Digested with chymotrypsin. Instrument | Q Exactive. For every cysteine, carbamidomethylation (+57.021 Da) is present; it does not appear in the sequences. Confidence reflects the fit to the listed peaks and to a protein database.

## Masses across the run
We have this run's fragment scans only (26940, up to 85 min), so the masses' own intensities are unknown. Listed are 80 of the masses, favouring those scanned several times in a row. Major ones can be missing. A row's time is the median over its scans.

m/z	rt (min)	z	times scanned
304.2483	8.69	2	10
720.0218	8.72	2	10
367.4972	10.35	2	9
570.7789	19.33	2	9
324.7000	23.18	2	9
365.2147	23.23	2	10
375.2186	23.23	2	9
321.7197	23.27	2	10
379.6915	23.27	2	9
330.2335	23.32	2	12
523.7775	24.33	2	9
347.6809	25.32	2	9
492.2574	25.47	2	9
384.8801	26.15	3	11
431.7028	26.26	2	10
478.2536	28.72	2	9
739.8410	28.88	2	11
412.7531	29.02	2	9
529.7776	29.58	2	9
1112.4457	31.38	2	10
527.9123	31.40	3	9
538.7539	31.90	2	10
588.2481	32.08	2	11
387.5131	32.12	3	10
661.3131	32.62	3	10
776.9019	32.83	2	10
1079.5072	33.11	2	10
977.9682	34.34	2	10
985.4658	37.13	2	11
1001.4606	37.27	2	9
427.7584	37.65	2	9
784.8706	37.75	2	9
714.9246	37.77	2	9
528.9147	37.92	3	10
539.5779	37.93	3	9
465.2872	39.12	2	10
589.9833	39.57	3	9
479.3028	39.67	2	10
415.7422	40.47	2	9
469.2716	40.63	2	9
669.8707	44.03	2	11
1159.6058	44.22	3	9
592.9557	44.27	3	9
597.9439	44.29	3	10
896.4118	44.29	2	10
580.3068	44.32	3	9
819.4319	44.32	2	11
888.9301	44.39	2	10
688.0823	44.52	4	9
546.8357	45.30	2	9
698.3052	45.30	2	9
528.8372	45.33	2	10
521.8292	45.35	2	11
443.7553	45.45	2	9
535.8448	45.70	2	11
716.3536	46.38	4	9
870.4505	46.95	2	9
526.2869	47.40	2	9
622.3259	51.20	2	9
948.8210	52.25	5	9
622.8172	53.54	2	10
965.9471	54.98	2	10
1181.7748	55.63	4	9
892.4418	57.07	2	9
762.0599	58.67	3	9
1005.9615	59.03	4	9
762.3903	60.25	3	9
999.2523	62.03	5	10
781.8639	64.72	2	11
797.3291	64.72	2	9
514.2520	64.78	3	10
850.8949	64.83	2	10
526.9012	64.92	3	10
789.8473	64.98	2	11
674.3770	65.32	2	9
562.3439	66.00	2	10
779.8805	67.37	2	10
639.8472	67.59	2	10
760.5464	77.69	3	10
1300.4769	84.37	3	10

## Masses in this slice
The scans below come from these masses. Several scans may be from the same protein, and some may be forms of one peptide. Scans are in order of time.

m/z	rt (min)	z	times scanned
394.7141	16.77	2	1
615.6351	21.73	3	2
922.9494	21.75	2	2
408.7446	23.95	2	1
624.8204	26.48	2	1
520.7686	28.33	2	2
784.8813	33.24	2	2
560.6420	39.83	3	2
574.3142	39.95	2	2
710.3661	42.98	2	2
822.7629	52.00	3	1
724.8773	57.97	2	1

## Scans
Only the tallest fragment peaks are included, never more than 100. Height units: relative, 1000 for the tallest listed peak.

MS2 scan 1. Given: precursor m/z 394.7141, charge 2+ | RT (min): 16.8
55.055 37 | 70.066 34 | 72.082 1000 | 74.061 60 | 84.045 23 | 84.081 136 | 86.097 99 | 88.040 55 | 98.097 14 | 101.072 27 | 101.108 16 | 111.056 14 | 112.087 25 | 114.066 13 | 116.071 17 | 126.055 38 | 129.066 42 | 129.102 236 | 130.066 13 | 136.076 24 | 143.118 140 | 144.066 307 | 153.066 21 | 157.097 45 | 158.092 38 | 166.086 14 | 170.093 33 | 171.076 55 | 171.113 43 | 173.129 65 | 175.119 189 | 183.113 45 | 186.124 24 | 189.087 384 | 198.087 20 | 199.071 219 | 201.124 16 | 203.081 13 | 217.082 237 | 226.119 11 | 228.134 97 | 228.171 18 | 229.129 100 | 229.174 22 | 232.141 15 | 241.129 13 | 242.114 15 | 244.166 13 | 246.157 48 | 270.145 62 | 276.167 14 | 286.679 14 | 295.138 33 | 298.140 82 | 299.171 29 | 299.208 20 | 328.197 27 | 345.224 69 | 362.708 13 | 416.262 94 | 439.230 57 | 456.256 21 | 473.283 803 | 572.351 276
What each peak is: Imm-V at 72.08, Imm-T at 74.06, a1 at 88.04, int GA-CO at 101.07, Imm-R-NH3 at 112.09, int GA at 129.07, int VG-CO at 129.10, int AV-CO at 143.12, int VG at 157.10, y1-NH3 at 158.09, int AV at 171.11, int TV-CO at 173.13, y1 at 175.12, int TV-H2O at 183.11, a2 at 189.09, b2-H2O at 199.07, int TV at 201.12, b2 at 217.08, int VGA at 228.13, y2-NH3 at 229.13, y2 at 246.16, y6 2+ at 286.68, b3-H2O at 298.14, int GAVA at 299.17, y3-NH3 at 328.20, y3 at 345.22, y4 at 416.26, y5-NH3 at 456.26, y5 at 473.28, y6 at 572.35
Match: DTVGAVAR
Probability correct: 90%

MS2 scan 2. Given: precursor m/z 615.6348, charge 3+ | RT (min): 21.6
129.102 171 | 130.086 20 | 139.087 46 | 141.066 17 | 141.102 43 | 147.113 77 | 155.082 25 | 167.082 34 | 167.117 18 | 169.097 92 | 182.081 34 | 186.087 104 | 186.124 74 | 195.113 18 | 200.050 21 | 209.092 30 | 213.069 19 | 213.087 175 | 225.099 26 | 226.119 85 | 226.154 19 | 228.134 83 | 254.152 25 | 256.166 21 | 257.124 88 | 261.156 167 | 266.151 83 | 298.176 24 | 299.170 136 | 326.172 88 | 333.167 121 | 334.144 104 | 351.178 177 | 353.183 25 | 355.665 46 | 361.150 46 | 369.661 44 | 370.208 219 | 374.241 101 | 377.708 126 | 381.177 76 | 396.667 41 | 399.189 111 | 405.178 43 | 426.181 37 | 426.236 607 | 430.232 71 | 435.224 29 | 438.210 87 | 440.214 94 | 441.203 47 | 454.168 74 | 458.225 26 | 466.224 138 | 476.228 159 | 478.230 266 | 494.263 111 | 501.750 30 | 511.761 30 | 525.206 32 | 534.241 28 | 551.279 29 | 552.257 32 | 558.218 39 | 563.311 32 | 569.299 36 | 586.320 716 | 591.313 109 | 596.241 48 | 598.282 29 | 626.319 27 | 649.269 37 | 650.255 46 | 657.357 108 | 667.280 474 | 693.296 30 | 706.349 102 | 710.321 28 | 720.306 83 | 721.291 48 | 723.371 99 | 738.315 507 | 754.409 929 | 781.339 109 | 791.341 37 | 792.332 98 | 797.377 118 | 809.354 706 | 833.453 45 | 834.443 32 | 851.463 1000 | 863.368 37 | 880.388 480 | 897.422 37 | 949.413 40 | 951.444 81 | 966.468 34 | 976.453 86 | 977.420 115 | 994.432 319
What each peak is: y1-H2O at 129.10, y1-NH3 at 130.09, int PA-CO at 141.10, y1 at 147.11, int PP-CO at 167.12, int PA at 169.10, int AN at 186.09, a2 at 186.12, int PP at 195.11, int PD at 213.09, int HS at 225.10, int IN at 228.13, int AAN at 257.12, y2 at 261.16, int PPA at 266.15, int PDI at 326.17, b3-H2O at 333.17, b6 2+ at 334.14, b3 at 351.18, b7-NH3 2+ at 361.15, b7 2+ at 369.66, y3 at 374.24, y7 2+ at 377.71, int PAPD at 381.18, b8-NH3 2+ at 396.67, b8 2+ at 405.18, y8 2+ at 426.24, b4 at 438.21, int PDIN at 440.21, int HSND at 454.17, int PPAPD at 478.23, int PAPDI at 494.26, b5-H2O at 534.24, b5 at 552.26, y5-NH3 at 569.30, y5 at 586.32, int PPAPDI at 591.31, b6-H2O at 649.27, b6-NH3 at 650.26, y6 at 657.36, b6 at 667.28, a7 at 710.32, b7-H2O at 720.31, b7-NH3 at 721.29, b7 at 738.32, y7 at 754.41, b8-H2O at 791.34, b8-NH3 at 792.33, b8 at 809.35, y8-H2O at 833.45, y8-NH3 at 834.44, y8 at 851.46, b9-NH3 at 863.37, b9 at 880.39, b10 at 994.43
Match: NVHSNDAAANPPAPDINK
Probability correct: 99%

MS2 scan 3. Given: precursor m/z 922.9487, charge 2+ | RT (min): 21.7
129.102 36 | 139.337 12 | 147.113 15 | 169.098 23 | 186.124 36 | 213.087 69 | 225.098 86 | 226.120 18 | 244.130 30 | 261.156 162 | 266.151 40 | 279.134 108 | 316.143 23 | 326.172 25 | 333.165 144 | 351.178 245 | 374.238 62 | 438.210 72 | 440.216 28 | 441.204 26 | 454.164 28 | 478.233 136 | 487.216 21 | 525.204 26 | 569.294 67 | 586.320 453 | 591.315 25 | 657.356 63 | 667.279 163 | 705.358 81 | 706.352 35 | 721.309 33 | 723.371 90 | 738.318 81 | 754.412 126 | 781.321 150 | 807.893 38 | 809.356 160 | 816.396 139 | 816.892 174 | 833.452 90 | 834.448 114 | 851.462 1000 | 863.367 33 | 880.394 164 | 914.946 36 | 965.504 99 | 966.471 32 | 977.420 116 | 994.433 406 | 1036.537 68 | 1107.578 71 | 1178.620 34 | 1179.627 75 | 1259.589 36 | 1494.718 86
Same neutral mass as scan 2, in a different charge state and at about the same time. Recurring here: scan 2's b10, y1, y2, y3, y5, y6, y7 and y8.
What each peak is: y1-H2O at 129.10, y1 at 147.11, int PA at 169.10, a2 at 186.12, int PD at 213.09, int HS at 225.10, y2-NH3 at 244.13, y2 at 261.16, int PPA at 266.15, int PDI at 326.17, b3-H2O at 333.17, b3 at 351.18, y3 at 374.24, b4 at 438.21, int PDIN at 440.22, int PPAPD at 478.23, y5-NH3 at 569.29, y5 at 586.32, int PPAPDI at 591.32, y6 at 657.36, b6 at 667.28, b7 at 738.32, y7 at 754.41, b8 at 809.36, y16 2+ at 816.40, y16 2+ M+1 at 816.89, y8-H2O at 833.45, y8 at 851.46, b9-NH3 at 863.37, b9 at 880.39, y9 at 965.50, b10 at 994.43, y10 at 1036.54, y11 at 1107.58, y12 at 1178.62, b13 at 1259.59, y15 at 1494.72
Match: NVHSNDAAANPPAPDINK
Probability correct: 99%

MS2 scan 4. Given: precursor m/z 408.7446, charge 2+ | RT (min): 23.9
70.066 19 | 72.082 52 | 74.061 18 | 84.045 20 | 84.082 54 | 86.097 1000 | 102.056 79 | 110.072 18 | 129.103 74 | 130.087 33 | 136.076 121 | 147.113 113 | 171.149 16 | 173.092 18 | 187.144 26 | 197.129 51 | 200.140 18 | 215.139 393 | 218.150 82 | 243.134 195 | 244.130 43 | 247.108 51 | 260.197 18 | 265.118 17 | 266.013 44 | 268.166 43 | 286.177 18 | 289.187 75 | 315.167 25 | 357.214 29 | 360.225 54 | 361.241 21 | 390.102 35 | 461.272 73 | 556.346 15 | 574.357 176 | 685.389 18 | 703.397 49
What each peak is: Imm-T at 74.06, Imm-E-H2O at 84.05, Imm-K-NH3 at 84.08, Imm-L/I at 86.10, Imm-E at 102.06, y1-H2O at 129.10, y1-NH3 at 130.09, y1 at 147.11, int TA at 173.09, y2-H2O at 200.14, a2 at 215.14, y2 at 218.15, b2 at 243.13, int TAA at 244.13, int LTA-H2O at 268.17, int LTA at 286.18, y3 at 289.19, int TAAA at 315.17, int LTAA at 357.21, y4 at 360.23, y5 at 461.27, y6-H2O at 556.35, y6 at 574.36, y7-H2O at 685.39, y7 at 703.40
Match: LELTAAAK
Probability correct: 99%

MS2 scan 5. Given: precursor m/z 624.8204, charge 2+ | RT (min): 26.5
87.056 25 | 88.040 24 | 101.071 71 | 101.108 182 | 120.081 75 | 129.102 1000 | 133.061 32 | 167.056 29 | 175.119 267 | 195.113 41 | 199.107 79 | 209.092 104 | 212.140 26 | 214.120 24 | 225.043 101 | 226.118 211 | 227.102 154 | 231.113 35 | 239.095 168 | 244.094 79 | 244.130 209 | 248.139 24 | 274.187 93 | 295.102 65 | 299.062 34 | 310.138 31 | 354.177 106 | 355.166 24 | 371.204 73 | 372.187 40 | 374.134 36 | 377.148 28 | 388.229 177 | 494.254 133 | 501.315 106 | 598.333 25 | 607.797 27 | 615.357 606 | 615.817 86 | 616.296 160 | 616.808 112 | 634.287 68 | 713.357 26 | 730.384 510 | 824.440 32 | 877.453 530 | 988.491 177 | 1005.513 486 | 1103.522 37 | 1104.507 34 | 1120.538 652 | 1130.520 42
What each peak is: Imm-N at 87.06, Imm-D at 88.04, Imm-Q at 101.07, a1 at 101.11, Imm-F at 120.08, y1 at 175.12, int NV at 214.12, b2-H2O at 226.12, b2-NH3 at 227.10, int DQ at 244.09, b2 at 244.13, y2 at 274.19, b3-H2O at 354.18, y3-NH3 at 371.20, b3 at 372.19, int FDN at 377.15, y3 at 388.23, y8-H2O 2+ at 494.25, y4 at 501.32, y5-NH3 at 598.33, y5 at 615.36, prec-H2O 2+ at 615.82, b5 at 634.29, y6-NH3 at 713.36, y6 at 730.38, y7 at 877.45, y8-NH3 at 988.49, y8 at 1005.51, y9-NH3 at 1103.52, y9 at 1120.54
Match: KDQFDNINVR
Probability correct: 99%

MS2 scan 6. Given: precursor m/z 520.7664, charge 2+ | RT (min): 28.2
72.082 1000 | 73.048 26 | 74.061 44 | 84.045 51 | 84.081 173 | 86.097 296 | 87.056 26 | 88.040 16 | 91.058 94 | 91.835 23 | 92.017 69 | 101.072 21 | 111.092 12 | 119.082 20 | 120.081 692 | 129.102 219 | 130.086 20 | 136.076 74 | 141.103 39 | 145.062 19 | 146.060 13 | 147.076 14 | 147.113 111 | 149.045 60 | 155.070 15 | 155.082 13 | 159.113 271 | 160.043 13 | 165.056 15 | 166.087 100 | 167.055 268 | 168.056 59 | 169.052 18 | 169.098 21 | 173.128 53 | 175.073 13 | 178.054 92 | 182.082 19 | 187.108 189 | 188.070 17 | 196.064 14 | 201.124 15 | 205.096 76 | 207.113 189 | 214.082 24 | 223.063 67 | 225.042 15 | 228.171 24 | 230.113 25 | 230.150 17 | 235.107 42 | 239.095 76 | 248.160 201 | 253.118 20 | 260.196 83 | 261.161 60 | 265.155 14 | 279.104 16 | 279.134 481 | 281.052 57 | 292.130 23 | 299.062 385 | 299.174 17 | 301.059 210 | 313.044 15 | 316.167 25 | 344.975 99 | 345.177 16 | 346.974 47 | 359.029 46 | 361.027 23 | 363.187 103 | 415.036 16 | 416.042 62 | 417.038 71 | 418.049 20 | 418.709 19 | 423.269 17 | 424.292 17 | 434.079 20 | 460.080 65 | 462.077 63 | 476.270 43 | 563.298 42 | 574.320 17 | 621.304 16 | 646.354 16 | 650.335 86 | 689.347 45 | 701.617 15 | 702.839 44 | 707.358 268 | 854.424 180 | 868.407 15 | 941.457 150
What each peak is: Imm-V at 72.08, Imm-T at 74.06, Imm-K-NH3 at 84.08, Imm-L/I at 86.10, Imm-D at 88.04, Imm-F at 120.08, y1-H2O at 129.10, y1-NH3 at 130.09, int GS at 145.06, int SS-CO at 147.08, y1 at 147.11, a2 at 159.11, b2-H2O at 169.10, int SI-CO at 173.13, int SS at 175.07, b2 at 187.11, int SI at 201.12, int FG at 205.10, int SF-CO at 207.11, y2-H2O at 230.15, int SF at 235.11, y2 at 248.16, int SFG at 292.13, b3-H2O at 316.17, y3-H2O at 345.18, y3 at 363.19, y8-H2O 2+ at 418.71, y4 at 476.27, y5 at 563.30, y6 at 650.34, y7-H2O at 689.35, y7 at 707.36, y8 at 854.42, y9 at 941.46
Match: VSFGSSIDTK
Probability correct: 99%

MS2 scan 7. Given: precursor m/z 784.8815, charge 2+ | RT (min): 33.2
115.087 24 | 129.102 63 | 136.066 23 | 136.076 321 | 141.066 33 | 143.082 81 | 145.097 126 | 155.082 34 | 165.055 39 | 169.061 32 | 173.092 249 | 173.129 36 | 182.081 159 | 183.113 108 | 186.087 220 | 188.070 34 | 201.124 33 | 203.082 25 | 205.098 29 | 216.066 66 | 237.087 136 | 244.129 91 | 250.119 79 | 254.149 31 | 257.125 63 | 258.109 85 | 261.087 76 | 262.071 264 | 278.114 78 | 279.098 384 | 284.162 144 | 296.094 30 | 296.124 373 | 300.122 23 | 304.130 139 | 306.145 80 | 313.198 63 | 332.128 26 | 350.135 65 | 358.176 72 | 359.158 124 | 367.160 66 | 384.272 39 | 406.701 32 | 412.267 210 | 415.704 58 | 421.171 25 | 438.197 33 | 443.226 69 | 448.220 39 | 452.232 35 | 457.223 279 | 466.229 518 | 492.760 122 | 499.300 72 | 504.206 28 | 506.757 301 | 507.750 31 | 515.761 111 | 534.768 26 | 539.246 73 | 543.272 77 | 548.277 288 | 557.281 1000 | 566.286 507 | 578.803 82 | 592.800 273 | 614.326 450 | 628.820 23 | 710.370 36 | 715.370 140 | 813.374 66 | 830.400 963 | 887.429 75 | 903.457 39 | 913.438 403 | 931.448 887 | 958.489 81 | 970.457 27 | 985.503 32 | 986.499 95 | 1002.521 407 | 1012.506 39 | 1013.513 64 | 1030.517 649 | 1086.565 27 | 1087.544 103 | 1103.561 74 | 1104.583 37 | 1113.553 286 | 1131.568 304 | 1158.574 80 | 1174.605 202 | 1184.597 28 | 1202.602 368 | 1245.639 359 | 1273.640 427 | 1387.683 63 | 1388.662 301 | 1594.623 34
What each peak is: int AA-CO at 115.09, Imm-Y at 136.08, int AA at 143.08, int TA-CO at 145.10, int TA-H2O at 155.08, int TA at 173.09, int TV-CO at 173.13, y1 at 182.08, int TV-H2O at 183.11, int AN at 186.09, int TV at 201.12, int TAA at 244.13, int AAN at 257.13, y2-H2O at 278.11, y2-NH3 at 279.10, y2 at 296.12, b3 at 313.20, y3-NH3 at 350.14, y3 at 367.16, a4 at 384.27, b8-H2O 2+ at 406.70, b4 at 412.27, b8 2+ at 415.70, y4-NH3 at 421.17, y4 at 438.20, b9-H2O 2+ at 457.22, b9 2+ at 466.23, b5 at 499.30, b10-H2O 2+ at 506.76, b10 2+ at 515.76, y5 at 539.25, b11-H2O 2+ at 557.28, b11 2+ at 566.29, b12-H2O 2+ at 592.80, b6 at 614.33, b7 at 715.37, b8-NH3 at 813.37, b8 at 830.40, a9 at 903.46, b9-H2O at 913.44, b9 at 931.45, a10 at 1002.52, b10-H2O at 1012.51, b10 at 1030.52, b11-H2O at 1113.55, b11 at 1131.57, a12 at 1174.61, b12-H2O at 1184.60, b12 at 1202.60, a13 at 1245.64, b13 at 1273.64, b14 at 1387.68
Match: RGVVSDTDTVTAANY
Probability correct: 99%

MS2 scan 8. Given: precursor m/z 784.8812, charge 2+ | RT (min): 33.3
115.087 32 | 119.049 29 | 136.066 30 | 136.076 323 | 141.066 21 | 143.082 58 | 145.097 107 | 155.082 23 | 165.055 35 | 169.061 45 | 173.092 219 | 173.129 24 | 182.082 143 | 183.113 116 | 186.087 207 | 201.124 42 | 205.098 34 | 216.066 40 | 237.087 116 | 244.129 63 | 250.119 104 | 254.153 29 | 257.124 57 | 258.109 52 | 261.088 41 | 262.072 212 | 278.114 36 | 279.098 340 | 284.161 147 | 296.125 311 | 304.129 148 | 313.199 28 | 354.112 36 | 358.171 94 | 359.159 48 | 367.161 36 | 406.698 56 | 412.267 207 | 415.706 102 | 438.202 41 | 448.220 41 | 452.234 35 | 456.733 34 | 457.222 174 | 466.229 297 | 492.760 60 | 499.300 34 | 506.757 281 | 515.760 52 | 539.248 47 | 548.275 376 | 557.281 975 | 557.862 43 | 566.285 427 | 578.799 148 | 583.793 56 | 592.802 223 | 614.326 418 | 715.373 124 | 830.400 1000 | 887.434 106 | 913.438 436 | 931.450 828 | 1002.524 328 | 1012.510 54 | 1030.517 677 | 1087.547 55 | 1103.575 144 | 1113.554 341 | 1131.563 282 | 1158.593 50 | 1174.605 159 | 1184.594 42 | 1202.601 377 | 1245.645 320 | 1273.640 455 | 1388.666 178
Same precursor as scan 7 and at about the same time. The peaks in common include scan 7's b11 2+, b12, b13, y1, y2, y3, y4 and y5.
What each peak is: int AA-CO at 115.09, Imm-Y at 136.08, int AA at 143.08, int TA-CO at 145.10, int TA-H2O at 155.08, int TA at 173.09, int TV-CO at 173.13, y1 at 182.08, int TV-H2O at 183.11, int AN at 186.09, int TV at 201.12, int TAA at 244.13, int AAN at 257.12, y2-H2O at 278.11, y2-NH3 at 279.10, y2 at 296.13, b3 at 313.20, int TAAN at 358.17, y3 at 367.16, b8-H2O 2+ at 406.70, b4 at 412.27, b8 2+ at 415.71, y4 at 438.20, b9-H2O 2+ at 457.22, b9 2+ at 466.23, b5 at 499.30, b10-H2O 2+ at 506.76, b10 2+ at 515.76, y5 at 539.25, b11-H2O 2+ at 557.28, b11 2+ at 566.29, b12-H2O 2+ at 592.80, b6 at 614.33, b7 at 715.37, b8 at 830.40, b9-H2O at 913.44, b9 at 931.45, a10 at 1002.52, b10-H2O at 1012.51, b10 at 1030.52, a11 at 1103.58, b11-H2O at 1113.55, b11 at 1131.56, a12 at 1174.61, b12-H2O at 1184.59, b12 at 1202.60, a13 at 1245.65, b13 at 1273.64
Match: RGVVSDTDTVTAANY
Probability correct: 99%

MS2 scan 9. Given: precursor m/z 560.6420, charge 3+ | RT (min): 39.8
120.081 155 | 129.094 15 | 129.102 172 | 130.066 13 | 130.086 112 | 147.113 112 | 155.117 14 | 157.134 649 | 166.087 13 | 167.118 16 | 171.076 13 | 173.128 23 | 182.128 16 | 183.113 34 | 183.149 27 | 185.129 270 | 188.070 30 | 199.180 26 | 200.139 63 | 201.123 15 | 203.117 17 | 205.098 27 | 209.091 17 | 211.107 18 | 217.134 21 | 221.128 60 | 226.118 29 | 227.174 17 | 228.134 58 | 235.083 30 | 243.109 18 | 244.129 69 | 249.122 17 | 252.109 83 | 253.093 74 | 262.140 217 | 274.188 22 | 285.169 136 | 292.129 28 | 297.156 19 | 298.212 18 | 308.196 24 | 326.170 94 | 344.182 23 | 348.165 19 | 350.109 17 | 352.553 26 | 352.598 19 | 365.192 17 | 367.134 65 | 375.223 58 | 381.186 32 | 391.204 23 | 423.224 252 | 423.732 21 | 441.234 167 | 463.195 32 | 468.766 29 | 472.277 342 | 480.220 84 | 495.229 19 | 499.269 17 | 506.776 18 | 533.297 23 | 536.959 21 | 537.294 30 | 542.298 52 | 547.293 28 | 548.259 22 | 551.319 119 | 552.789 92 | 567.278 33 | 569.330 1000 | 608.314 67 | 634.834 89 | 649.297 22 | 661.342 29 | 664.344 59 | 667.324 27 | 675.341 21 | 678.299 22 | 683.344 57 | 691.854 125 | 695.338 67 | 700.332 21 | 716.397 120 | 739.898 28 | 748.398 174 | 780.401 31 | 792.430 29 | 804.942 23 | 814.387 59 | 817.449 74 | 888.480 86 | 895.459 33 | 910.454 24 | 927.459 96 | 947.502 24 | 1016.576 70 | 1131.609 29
What each peak is: Imm-F at 120.08, y1-H2O at 129.10, y1-NH3 at 130.09, y1 at 147.11, a2 at 157.13, b2-H2O at 167.12, b2 at 185.13, int LI-CO at 199.18, int KA at 200.14, int TF-CO at 221.13, int LI at 227.17, int IN at 228.13, y2-H2O at 244.13, int TF at 249.12, int NH at 252.11, int HD at 253.09, y2 at 262.14, y5 2+ at 285.17, b3 at 298.21, int PPL at 308.20, int PLD at 326.17, int INH at 365.19, int NHD at 367.13, y3 at 375.22, int HDK at 381.19, int PPLD at 423.22, b8-NH3 2+ at 423.73, y4 at 472.28, int INHD at 480.22, int NHDK at 495.23, y13 3+ at 499.27, y14 3+ at 536.96, y14 3+ M+1 at 537.29, b10-H2O 2+ at 547.29, y5-H2O at 551.32, y5 at 569.33, y11 2+ at 634.83, b6 at 664.34, y12-NH3 2+ at 683.34, y12 2+ at 691.85, y6 at 716.40, y13 2+ at 748.40, b7 at 792.43, y14 2+ at 804.94, y7 at 817.45, y8 at 888.48, b9-NH3 at 947.50, y9 at 1016.58, y10 at 1131.61
Match: ALINHDKATFPPLDK
Probability correct: 99%

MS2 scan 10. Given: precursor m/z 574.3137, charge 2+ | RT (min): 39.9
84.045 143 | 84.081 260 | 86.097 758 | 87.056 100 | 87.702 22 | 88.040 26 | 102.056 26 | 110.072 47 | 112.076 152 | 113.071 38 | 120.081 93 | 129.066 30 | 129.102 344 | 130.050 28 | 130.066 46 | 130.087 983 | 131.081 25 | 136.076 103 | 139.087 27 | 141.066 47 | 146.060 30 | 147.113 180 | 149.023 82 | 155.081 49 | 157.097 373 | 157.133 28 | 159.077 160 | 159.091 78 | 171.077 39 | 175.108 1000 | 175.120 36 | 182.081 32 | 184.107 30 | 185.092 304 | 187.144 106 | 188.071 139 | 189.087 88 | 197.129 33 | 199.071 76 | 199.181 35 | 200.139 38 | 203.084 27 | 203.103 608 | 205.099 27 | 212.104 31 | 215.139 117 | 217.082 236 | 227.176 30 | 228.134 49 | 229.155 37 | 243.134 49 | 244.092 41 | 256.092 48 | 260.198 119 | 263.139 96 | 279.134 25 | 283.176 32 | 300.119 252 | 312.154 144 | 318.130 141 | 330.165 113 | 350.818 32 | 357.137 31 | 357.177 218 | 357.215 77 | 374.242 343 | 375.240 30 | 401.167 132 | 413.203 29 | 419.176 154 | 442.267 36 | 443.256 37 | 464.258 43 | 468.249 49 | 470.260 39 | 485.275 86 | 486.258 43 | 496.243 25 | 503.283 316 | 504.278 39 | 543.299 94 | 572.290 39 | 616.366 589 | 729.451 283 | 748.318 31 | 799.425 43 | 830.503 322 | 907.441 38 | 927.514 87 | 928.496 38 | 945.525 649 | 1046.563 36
What each peak is: Imm-E-H2O at 84.05, Imm-K-NH3 at 84.08, Imm-L/I at 86.10, Imm-N at 87.06, Imm-D at 88.04, Imm-E at 102.06, y1-H2O at 129.10, y1-NH3 at 130.09, y1 at 147.11, a2 at 175.11, b2-H2O at 185.09, int TI-CO at 187.14, int TD-CO at 189.09, int TI-H2O at 197.13, int TD-H2O at 199.07, int IL-CO at 199.18, int NL-CO at 200.14, b2 at 203.10, int TI at 215.14, int TD at 217.08, int IL at 227.18, int NL at 228.13, int LE at 243.13, int EN at 244.09, y2 at 260.20, b3-H2O at 300.12, int DTI-H2O at 312.15, b3 at 318.13, int DTI at 330.17, int LEN at 357.18, y3-NH3 at 357.22, y3 at 374.24, b4-H2O at 401.17, b4 at 419.18, y8-H2O 2+ at 464.26, int ILEN at 470.26, y4-H2O at 485.28, y4-NH3 at 486.26, y4 at 503.28, y5 at 616.37, y6 at 729.45, y7 at 830.50, y8-H2O at 927.51, y8-NH3 at 928.50, y8 at 945.53
Match: TTDTILENLK
Probability correct: 99%

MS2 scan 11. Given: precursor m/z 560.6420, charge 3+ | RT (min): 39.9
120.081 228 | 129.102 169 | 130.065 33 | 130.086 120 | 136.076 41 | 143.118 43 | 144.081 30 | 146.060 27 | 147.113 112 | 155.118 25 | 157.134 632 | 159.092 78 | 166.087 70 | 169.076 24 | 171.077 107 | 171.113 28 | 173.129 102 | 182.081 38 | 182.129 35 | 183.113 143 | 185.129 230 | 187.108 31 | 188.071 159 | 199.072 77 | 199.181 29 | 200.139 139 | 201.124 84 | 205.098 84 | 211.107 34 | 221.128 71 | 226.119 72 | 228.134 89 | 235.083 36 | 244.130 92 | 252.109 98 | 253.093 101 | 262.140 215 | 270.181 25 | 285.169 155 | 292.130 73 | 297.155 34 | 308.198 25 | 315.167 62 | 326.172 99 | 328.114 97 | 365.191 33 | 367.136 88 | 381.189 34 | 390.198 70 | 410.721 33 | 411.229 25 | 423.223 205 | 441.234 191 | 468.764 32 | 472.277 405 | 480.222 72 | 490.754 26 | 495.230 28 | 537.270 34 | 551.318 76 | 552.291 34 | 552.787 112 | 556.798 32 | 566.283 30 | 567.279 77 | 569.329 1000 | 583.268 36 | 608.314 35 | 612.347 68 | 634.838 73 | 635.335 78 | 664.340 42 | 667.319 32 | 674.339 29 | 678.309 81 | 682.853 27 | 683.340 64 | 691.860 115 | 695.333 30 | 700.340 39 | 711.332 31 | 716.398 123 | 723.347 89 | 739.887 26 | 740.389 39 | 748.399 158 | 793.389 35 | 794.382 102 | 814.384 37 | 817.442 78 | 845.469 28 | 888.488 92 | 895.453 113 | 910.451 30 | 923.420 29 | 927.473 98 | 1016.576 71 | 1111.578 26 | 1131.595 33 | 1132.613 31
The same precursor as scan 9 and at about the same time. Shared peaks include that scan's y6, y7, y8, y9, y10, y11 2+, y12 2+ and y13 2+.
What each peak is: Imm-F at 120.08, y1-H2O at 129.10, y1-NH3 at 130.09, y1 at 147.11, a2 at 157.13, b2 at 185.13, int KA at 200.14, int IN at 228.13, y2-H2O at 244.13, int NH at 252.11, int HD at 253.09, y2 at 262.14, y5 2+ at 285.17, int PPL at 308.20, int DKA at 315.17, int PLD at 326.17, int INH at 365.19, int NHD at 367.14, int HDK at 381.19, int PPLD at 423.22, y4 at 472.28, int INHD at 480.22, int NHDK at 495.23, y5-H2O at 551.32, y5 at 569.33, y11 2+ at 634.84, y11 2+ M+1 at 635.34, b6 at 664.34, y12-H2O 2+ at 682.85, y12-NH3 2+ at 683.34, y12 2+ at 691.86, y6 at 716.40, y13-NH3 2+ at 739.89, y13-NH3 2+ M+1 at 740.39, y13 2+ at 748.40, y7 at 817.44, b8-H2O at 845.47, y8 at 888.49, y9 at 1016.58, b10 at 1111.58, y10 at 1131.60
Match: ALINHDKATFPPLDK
Probability correct: 99%

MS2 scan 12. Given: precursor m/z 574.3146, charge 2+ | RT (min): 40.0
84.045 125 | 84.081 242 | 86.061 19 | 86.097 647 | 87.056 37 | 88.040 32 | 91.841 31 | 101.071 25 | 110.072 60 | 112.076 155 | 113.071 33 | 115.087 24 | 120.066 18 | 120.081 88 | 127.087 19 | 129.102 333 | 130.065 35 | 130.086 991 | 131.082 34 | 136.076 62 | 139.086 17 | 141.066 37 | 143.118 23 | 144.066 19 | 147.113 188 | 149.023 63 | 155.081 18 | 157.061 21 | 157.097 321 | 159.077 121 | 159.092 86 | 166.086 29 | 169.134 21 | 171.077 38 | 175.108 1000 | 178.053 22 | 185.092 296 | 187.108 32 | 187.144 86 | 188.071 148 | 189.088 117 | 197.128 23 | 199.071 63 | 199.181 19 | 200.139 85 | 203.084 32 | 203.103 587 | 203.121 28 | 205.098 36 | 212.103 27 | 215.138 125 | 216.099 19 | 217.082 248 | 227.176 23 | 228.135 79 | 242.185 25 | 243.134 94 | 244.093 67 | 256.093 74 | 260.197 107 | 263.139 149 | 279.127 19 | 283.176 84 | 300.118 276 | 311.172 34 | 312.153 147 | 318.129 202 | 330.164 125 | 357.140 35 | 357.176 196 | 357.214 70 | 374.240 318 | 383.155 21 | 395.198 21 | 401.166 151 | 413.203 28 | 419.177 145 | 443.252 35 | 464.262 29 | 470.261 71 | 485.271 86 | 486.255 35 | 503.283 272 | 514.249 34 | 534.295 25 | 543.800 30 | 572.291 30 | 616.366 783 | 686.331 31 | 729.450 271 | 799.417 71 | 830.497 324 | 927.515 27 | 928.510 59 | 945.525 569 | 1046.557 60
Same precursor as scan 10 and at about the same time. The peaks in common include that scan's y1, y2, y3, y4, y5, y6, y7 and y8.
What each peak is: Imm-E-H2O at 84.05, Imm-K-NH3 at 84.08, Imm-L/I at 86.10, Imm-N at 87.06, Imm-D at 88.04, y1-H2O at 129.10, y1-NH3 at 130.09, y1 at 147.11, a2 at 175.11, b2-H2O at 185.09, int TI-CO at 187.14, int TD-CO at 189.09, int TI-H2O at 197.13, int TD-H2O at 199.07, int IL-CO at 199.18, int NL-CO at 200.14, b2 at 203.10, int TI at 215.14, int EN-CO at 216.10, int TD at 217.08, int IL at 227.18, int NL at 228.14, y2-H2O at 242.19, int LE at 243.13, int EN at 244.09, y2 at 260.20, b3-H2O at 300.12, int DTI-H2O at 312.15, b3 at 318.13, int DTI at 330.16, int LEN at 357.18, y3-NH3 at 357.21, y3 at 374.24, b4-H2O at 401.17, b4 at 419.18, int DTIL at 443.25, y8-H2O 2+ at 464.26, int ILEN at 470.26, y4-H2O at 485.27, y4-NH3 at 486.26, y4 at 503.28, b5-H2O at 514.25, y5 at 616.37, y6 at 729.45, y7 at 830.50, y8-H2O at 927.52, y8 at 945.53
Match: TTDTILENLK
Probability correct: 99%

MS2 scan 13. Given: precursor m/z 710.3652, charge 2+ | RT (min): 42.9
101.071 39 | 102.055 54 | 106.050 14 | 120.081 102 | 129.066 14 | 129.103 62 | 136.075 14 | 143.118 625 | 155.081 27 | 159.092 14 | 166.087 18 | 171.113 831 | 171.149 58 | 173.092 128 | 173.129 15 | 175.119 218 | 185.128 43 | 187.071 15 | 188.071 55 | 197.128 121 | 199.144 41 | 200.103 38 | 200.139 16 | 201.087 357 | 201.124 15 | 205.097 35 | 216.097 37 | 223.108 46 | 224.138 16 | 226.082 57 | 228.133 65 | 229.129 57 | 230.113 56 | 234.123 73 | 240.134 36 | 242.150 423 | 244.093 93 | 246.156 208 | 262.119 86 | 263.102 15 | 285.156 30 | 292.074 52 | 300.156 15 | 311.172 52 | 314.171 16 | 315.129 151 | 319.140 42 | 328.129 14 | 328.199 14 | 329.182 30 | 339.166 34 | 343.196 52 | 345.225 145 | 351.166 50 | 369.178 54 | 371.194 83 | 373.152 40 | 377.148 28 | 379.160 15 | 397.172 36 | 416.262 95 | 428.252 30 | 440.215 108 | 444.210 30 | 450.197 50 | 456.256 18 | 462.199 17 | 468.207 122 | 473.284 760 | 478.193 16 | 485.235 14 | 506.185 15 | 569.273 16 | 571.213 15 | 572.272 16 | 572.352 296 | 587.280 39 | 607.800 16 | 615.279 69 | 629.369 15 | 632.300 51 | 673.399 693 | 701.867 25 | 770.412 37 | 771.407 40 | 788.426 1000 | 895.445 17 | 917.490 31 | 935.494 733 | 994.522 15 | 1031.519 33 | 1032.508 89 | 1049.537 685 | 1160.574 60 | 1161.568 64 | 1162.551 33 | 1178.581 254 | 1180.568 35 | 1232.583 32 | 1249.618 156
Compared with scan 1, the neutral mass is about 631.30 Da heavier. Recurring here: that scan's y1, y2, y3, y4, y5 and y6.
What each peak is: int GA-CO at 101.07, Imm-E at 102.06, Imm-F at 120.08, int GA at 129.07, a2 at 143.12, b2 at 171.11, int AE-CO at 173.09, int TV-CO at 173.13, y1 at 175.12, int LA at 185.13, int AE at 201.09, int TV at 201.12, int EN-CO at 216.10, b3-H2O at 224.14, int EN-H2O at 226.08, int VGA at 228.13, y2-NH3 at 229.13, int NF-CO at 234.12, b3 at 242.15, int EN at 244.09, y2 at 246.16, int NF at 262.12, int FD at 263.10, int LAE at 314.17, int AEN at 315.13, y3-NH3 at 328.20, int TVGA at 329.18, a4 at 343.20, y3 at 345.23, b4 at 371.19, int NFD at 377.15, y4 at 416.26, y5-NH3 at 456.26, int AENF at 462.20, b5-NH3 at 468.21, y5 at 473.28, int NFDT at 478.19, b5 at 485.24, int ENFD at 506.19, y6 at 572.35, b6-NH3 at 615.28, b6 at 632.30, y7 at 673.40, y8-H2O at 770.41, y8-NH3 at 771.41, y8 at 788.43, y9-H2O at 917.49, y9 at 935.49, y10-H2O at 1031.52, y10-NH3 at 1032.51, y10 at 1049.54, y11-H2O at 1160.57, y11-H2O M+1 at 1161.57, y11 at 1178.58, y12-NH3 at 1232.58, y12 at 1249.62
Match: GLAENFDTVGAVAR
Probability correct: 99%

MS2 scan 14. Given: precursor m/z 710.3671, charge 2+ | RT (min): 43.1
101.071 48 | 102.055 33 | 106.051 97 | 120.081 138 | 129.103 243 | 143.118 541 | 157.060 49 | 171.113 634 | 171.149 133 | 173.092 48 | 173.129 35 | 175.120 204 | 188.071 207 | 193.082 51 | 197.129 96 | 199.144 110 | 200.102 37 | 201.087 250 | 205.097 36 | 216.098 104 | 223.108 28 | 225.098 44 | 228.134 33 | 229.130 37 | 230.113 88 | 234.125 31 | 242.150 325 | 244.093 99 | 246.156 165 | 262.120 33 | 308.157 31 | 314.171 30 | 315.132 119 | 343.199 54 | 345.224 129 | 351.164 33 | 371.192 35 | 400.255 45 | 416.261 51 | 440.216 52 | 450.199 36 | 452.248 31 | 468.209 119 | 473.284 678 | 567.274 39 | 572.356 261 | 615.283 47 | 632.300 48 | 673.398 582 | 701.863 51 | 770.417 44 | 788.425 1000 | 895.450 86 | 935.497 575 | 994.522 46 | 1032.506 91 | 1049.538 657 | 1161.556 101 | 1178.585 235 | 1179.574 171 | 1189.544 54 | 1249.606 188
The same precursor as scan 13 and at about the same time. The peaks in common include scan 13's y5, y6, y7, y8, y9, y10, y11 and y12.
What each peak is: Imm-E at 102.06, Imm-F at 120.08, a2 at 143.12, b2 at 171.11, int AE-CO at 173.09, y1 at 175.12, int AE at 201.09, int EN-CO at 216.10, int VGA at 228.13, y2-NH3 at 229.13, int NF-CO at 234.13, b3 at 242.15, int EN at 244.09, y2 at 246.16, int NF at 262.12, int LAE at 314.17, int AEN at 315.13, a4 at 343.20, y3 at 345.22, b4 at 371.19, y4 at 416.26, b5-NH3 at 468.21, y5 at 473.28, y6 at 572.36, b6-NH3 at 615.28, b6 at 632.30, y7 at 673.40, y8-H2O at 770.42, y8 at 788.43, y9 at 935.50, y10-NH3 at 1032.51, y10 at 1049.54, y11-NH3 at 1161.56, y11 at 1178.59, y12 at 1249.61
Match: GLAENFDTVGAVAR
Probability correct: 99%

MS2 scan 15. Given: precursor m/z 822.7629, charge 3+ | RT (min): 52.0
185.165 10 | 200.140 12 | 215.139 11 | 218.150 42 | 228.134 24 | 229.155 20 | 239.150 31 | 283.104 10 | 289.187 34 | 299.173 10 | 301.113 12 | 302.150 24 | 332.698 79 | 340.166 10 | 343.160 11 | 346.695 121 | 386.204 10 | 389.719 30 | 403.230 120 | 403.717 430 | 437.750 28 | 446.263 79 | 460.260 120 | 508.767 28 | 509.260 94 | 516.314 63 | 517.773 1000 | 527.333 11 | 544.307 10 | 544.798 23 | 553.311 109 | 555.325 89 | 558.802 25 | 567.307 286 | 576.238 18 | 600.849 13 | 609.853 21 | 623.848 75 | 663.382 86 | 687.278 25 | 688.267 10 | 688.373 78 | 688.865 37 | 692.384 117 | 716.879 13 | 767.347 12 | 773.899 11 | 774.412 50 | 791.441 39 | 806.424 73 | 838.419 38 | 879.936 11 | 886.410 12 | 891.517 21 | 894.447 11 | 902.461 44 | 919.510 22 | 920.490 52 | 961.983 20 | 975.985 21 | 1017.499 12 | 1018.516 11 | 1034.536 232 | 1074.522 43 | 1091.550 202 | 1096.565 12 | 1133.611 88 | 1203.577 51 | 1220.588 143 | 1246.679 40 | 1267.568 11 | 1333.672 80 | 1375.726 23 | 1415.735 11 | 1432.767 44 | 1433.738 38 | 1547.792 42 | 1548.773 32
What each peak is: y2 at 229.16, b9-H2O 2+ at 508.77, b9-NH3 2+ at 509.26, b9 2+ at 517.77, y9-NH3 2+ at 558.80, y9 2+ at 567.31, y10 2+ at 623.85, y11 2+ at 688.37, y12 2+ at 716.88, b9-NH3 at 1017.50, b9 at 1034.54, b10-NH3 at 1074.52, b10 at 1091.55, y9 at 1133.61, b11-NH3 at 1203.58, b11 at 1220.59, y10 at 1246.68, b12 at 1333.67, y11 at 1375.73, y12-NH3 at 1415.74, y12 at 1432.77
Match: KN(+0.98)GMRPVHP(+15.99)GEILKEEYLEPL
Probability correct: 30%
Alternatives: KN(+0.98)GM(+15.99)RPVHPGEILKEEYLEPL [15%]; something unlisted [55%]

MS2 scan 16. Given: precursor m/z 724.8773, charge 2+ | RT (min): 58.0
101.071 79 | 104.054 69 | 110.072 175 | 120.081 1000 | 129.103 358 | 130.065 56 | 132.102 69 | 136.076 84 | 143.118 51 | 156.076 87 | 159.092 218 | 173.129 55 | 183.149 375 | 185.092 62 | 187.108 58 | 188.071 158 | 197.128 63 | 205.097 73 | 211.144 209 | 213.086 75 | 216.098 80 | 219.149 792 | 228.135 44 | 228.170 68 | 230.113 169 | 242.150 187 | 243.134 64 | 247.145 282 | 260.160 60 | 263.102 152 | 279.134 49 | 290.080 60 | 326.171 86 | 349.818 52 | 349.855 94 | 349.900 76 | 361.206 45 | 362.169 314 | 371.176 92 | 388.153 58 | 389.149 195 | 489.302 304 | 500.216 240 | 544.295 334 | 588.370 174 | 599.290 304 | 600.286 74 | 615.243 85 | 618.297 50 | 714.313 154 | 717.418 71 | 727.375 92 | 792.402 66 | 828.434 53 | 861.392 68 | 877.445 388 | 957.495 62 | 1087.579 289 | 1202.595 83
What each peak is: Imm-Q at 101.07, Imm-F at 120.08, y1 at 132.10, int PL-CO at 183.15, int DP-CO at 185.09, int PL at 211.14, int DP at 213.09, a2 at 219.15, int VK at 228.17, int TQ at 230.11, y2-H2O at 242.15, y2-NH3 at 243.13, b2 at 247.15, y2 at 260.16, int FD at 263.10, int CE at 290.08, int DPL at 326.17, y3 at 361.21, b3 at 362.17, int PLC at 371.18, int CEV at 389.15, y4 at 489.30, int PLCE at 500.22, y9 2+ at 544.30, y5 at 588.37, y6 at 717.42, int PLCEVK at 727.38, b7 at 861.39, y7 at 877.45, y9 at 1087.58, y10 at 1202.60
Match: VFDPLCEVKTQL
Probability correct: 99%

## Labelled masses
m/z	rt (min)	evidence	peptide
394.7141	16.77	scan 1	DTVGAVAR
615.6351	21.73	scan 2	NVHSNDAAANPPAPDINK
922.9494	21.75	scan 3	NVHSNDAAANPPAPDINK
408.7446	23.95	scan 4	LELTAAAK
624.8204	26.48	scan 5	KDQFDNINVR
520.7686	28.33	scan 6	VSFGSSIDTK
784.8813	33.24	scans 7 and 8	RGVVSDTDTVTAANY
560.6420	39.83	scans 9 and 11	ALINHDKATFPPLDK
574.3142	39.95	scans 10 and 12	TTDTILENLK
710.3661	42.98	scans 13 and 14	GLAENFDTVGAVAR
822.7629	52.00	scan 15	KN(+0.98)GMRPVHP(+15.99)GEILKEEYLEPL (only a guess)
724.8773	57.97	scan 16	VFDPLCEVKTQL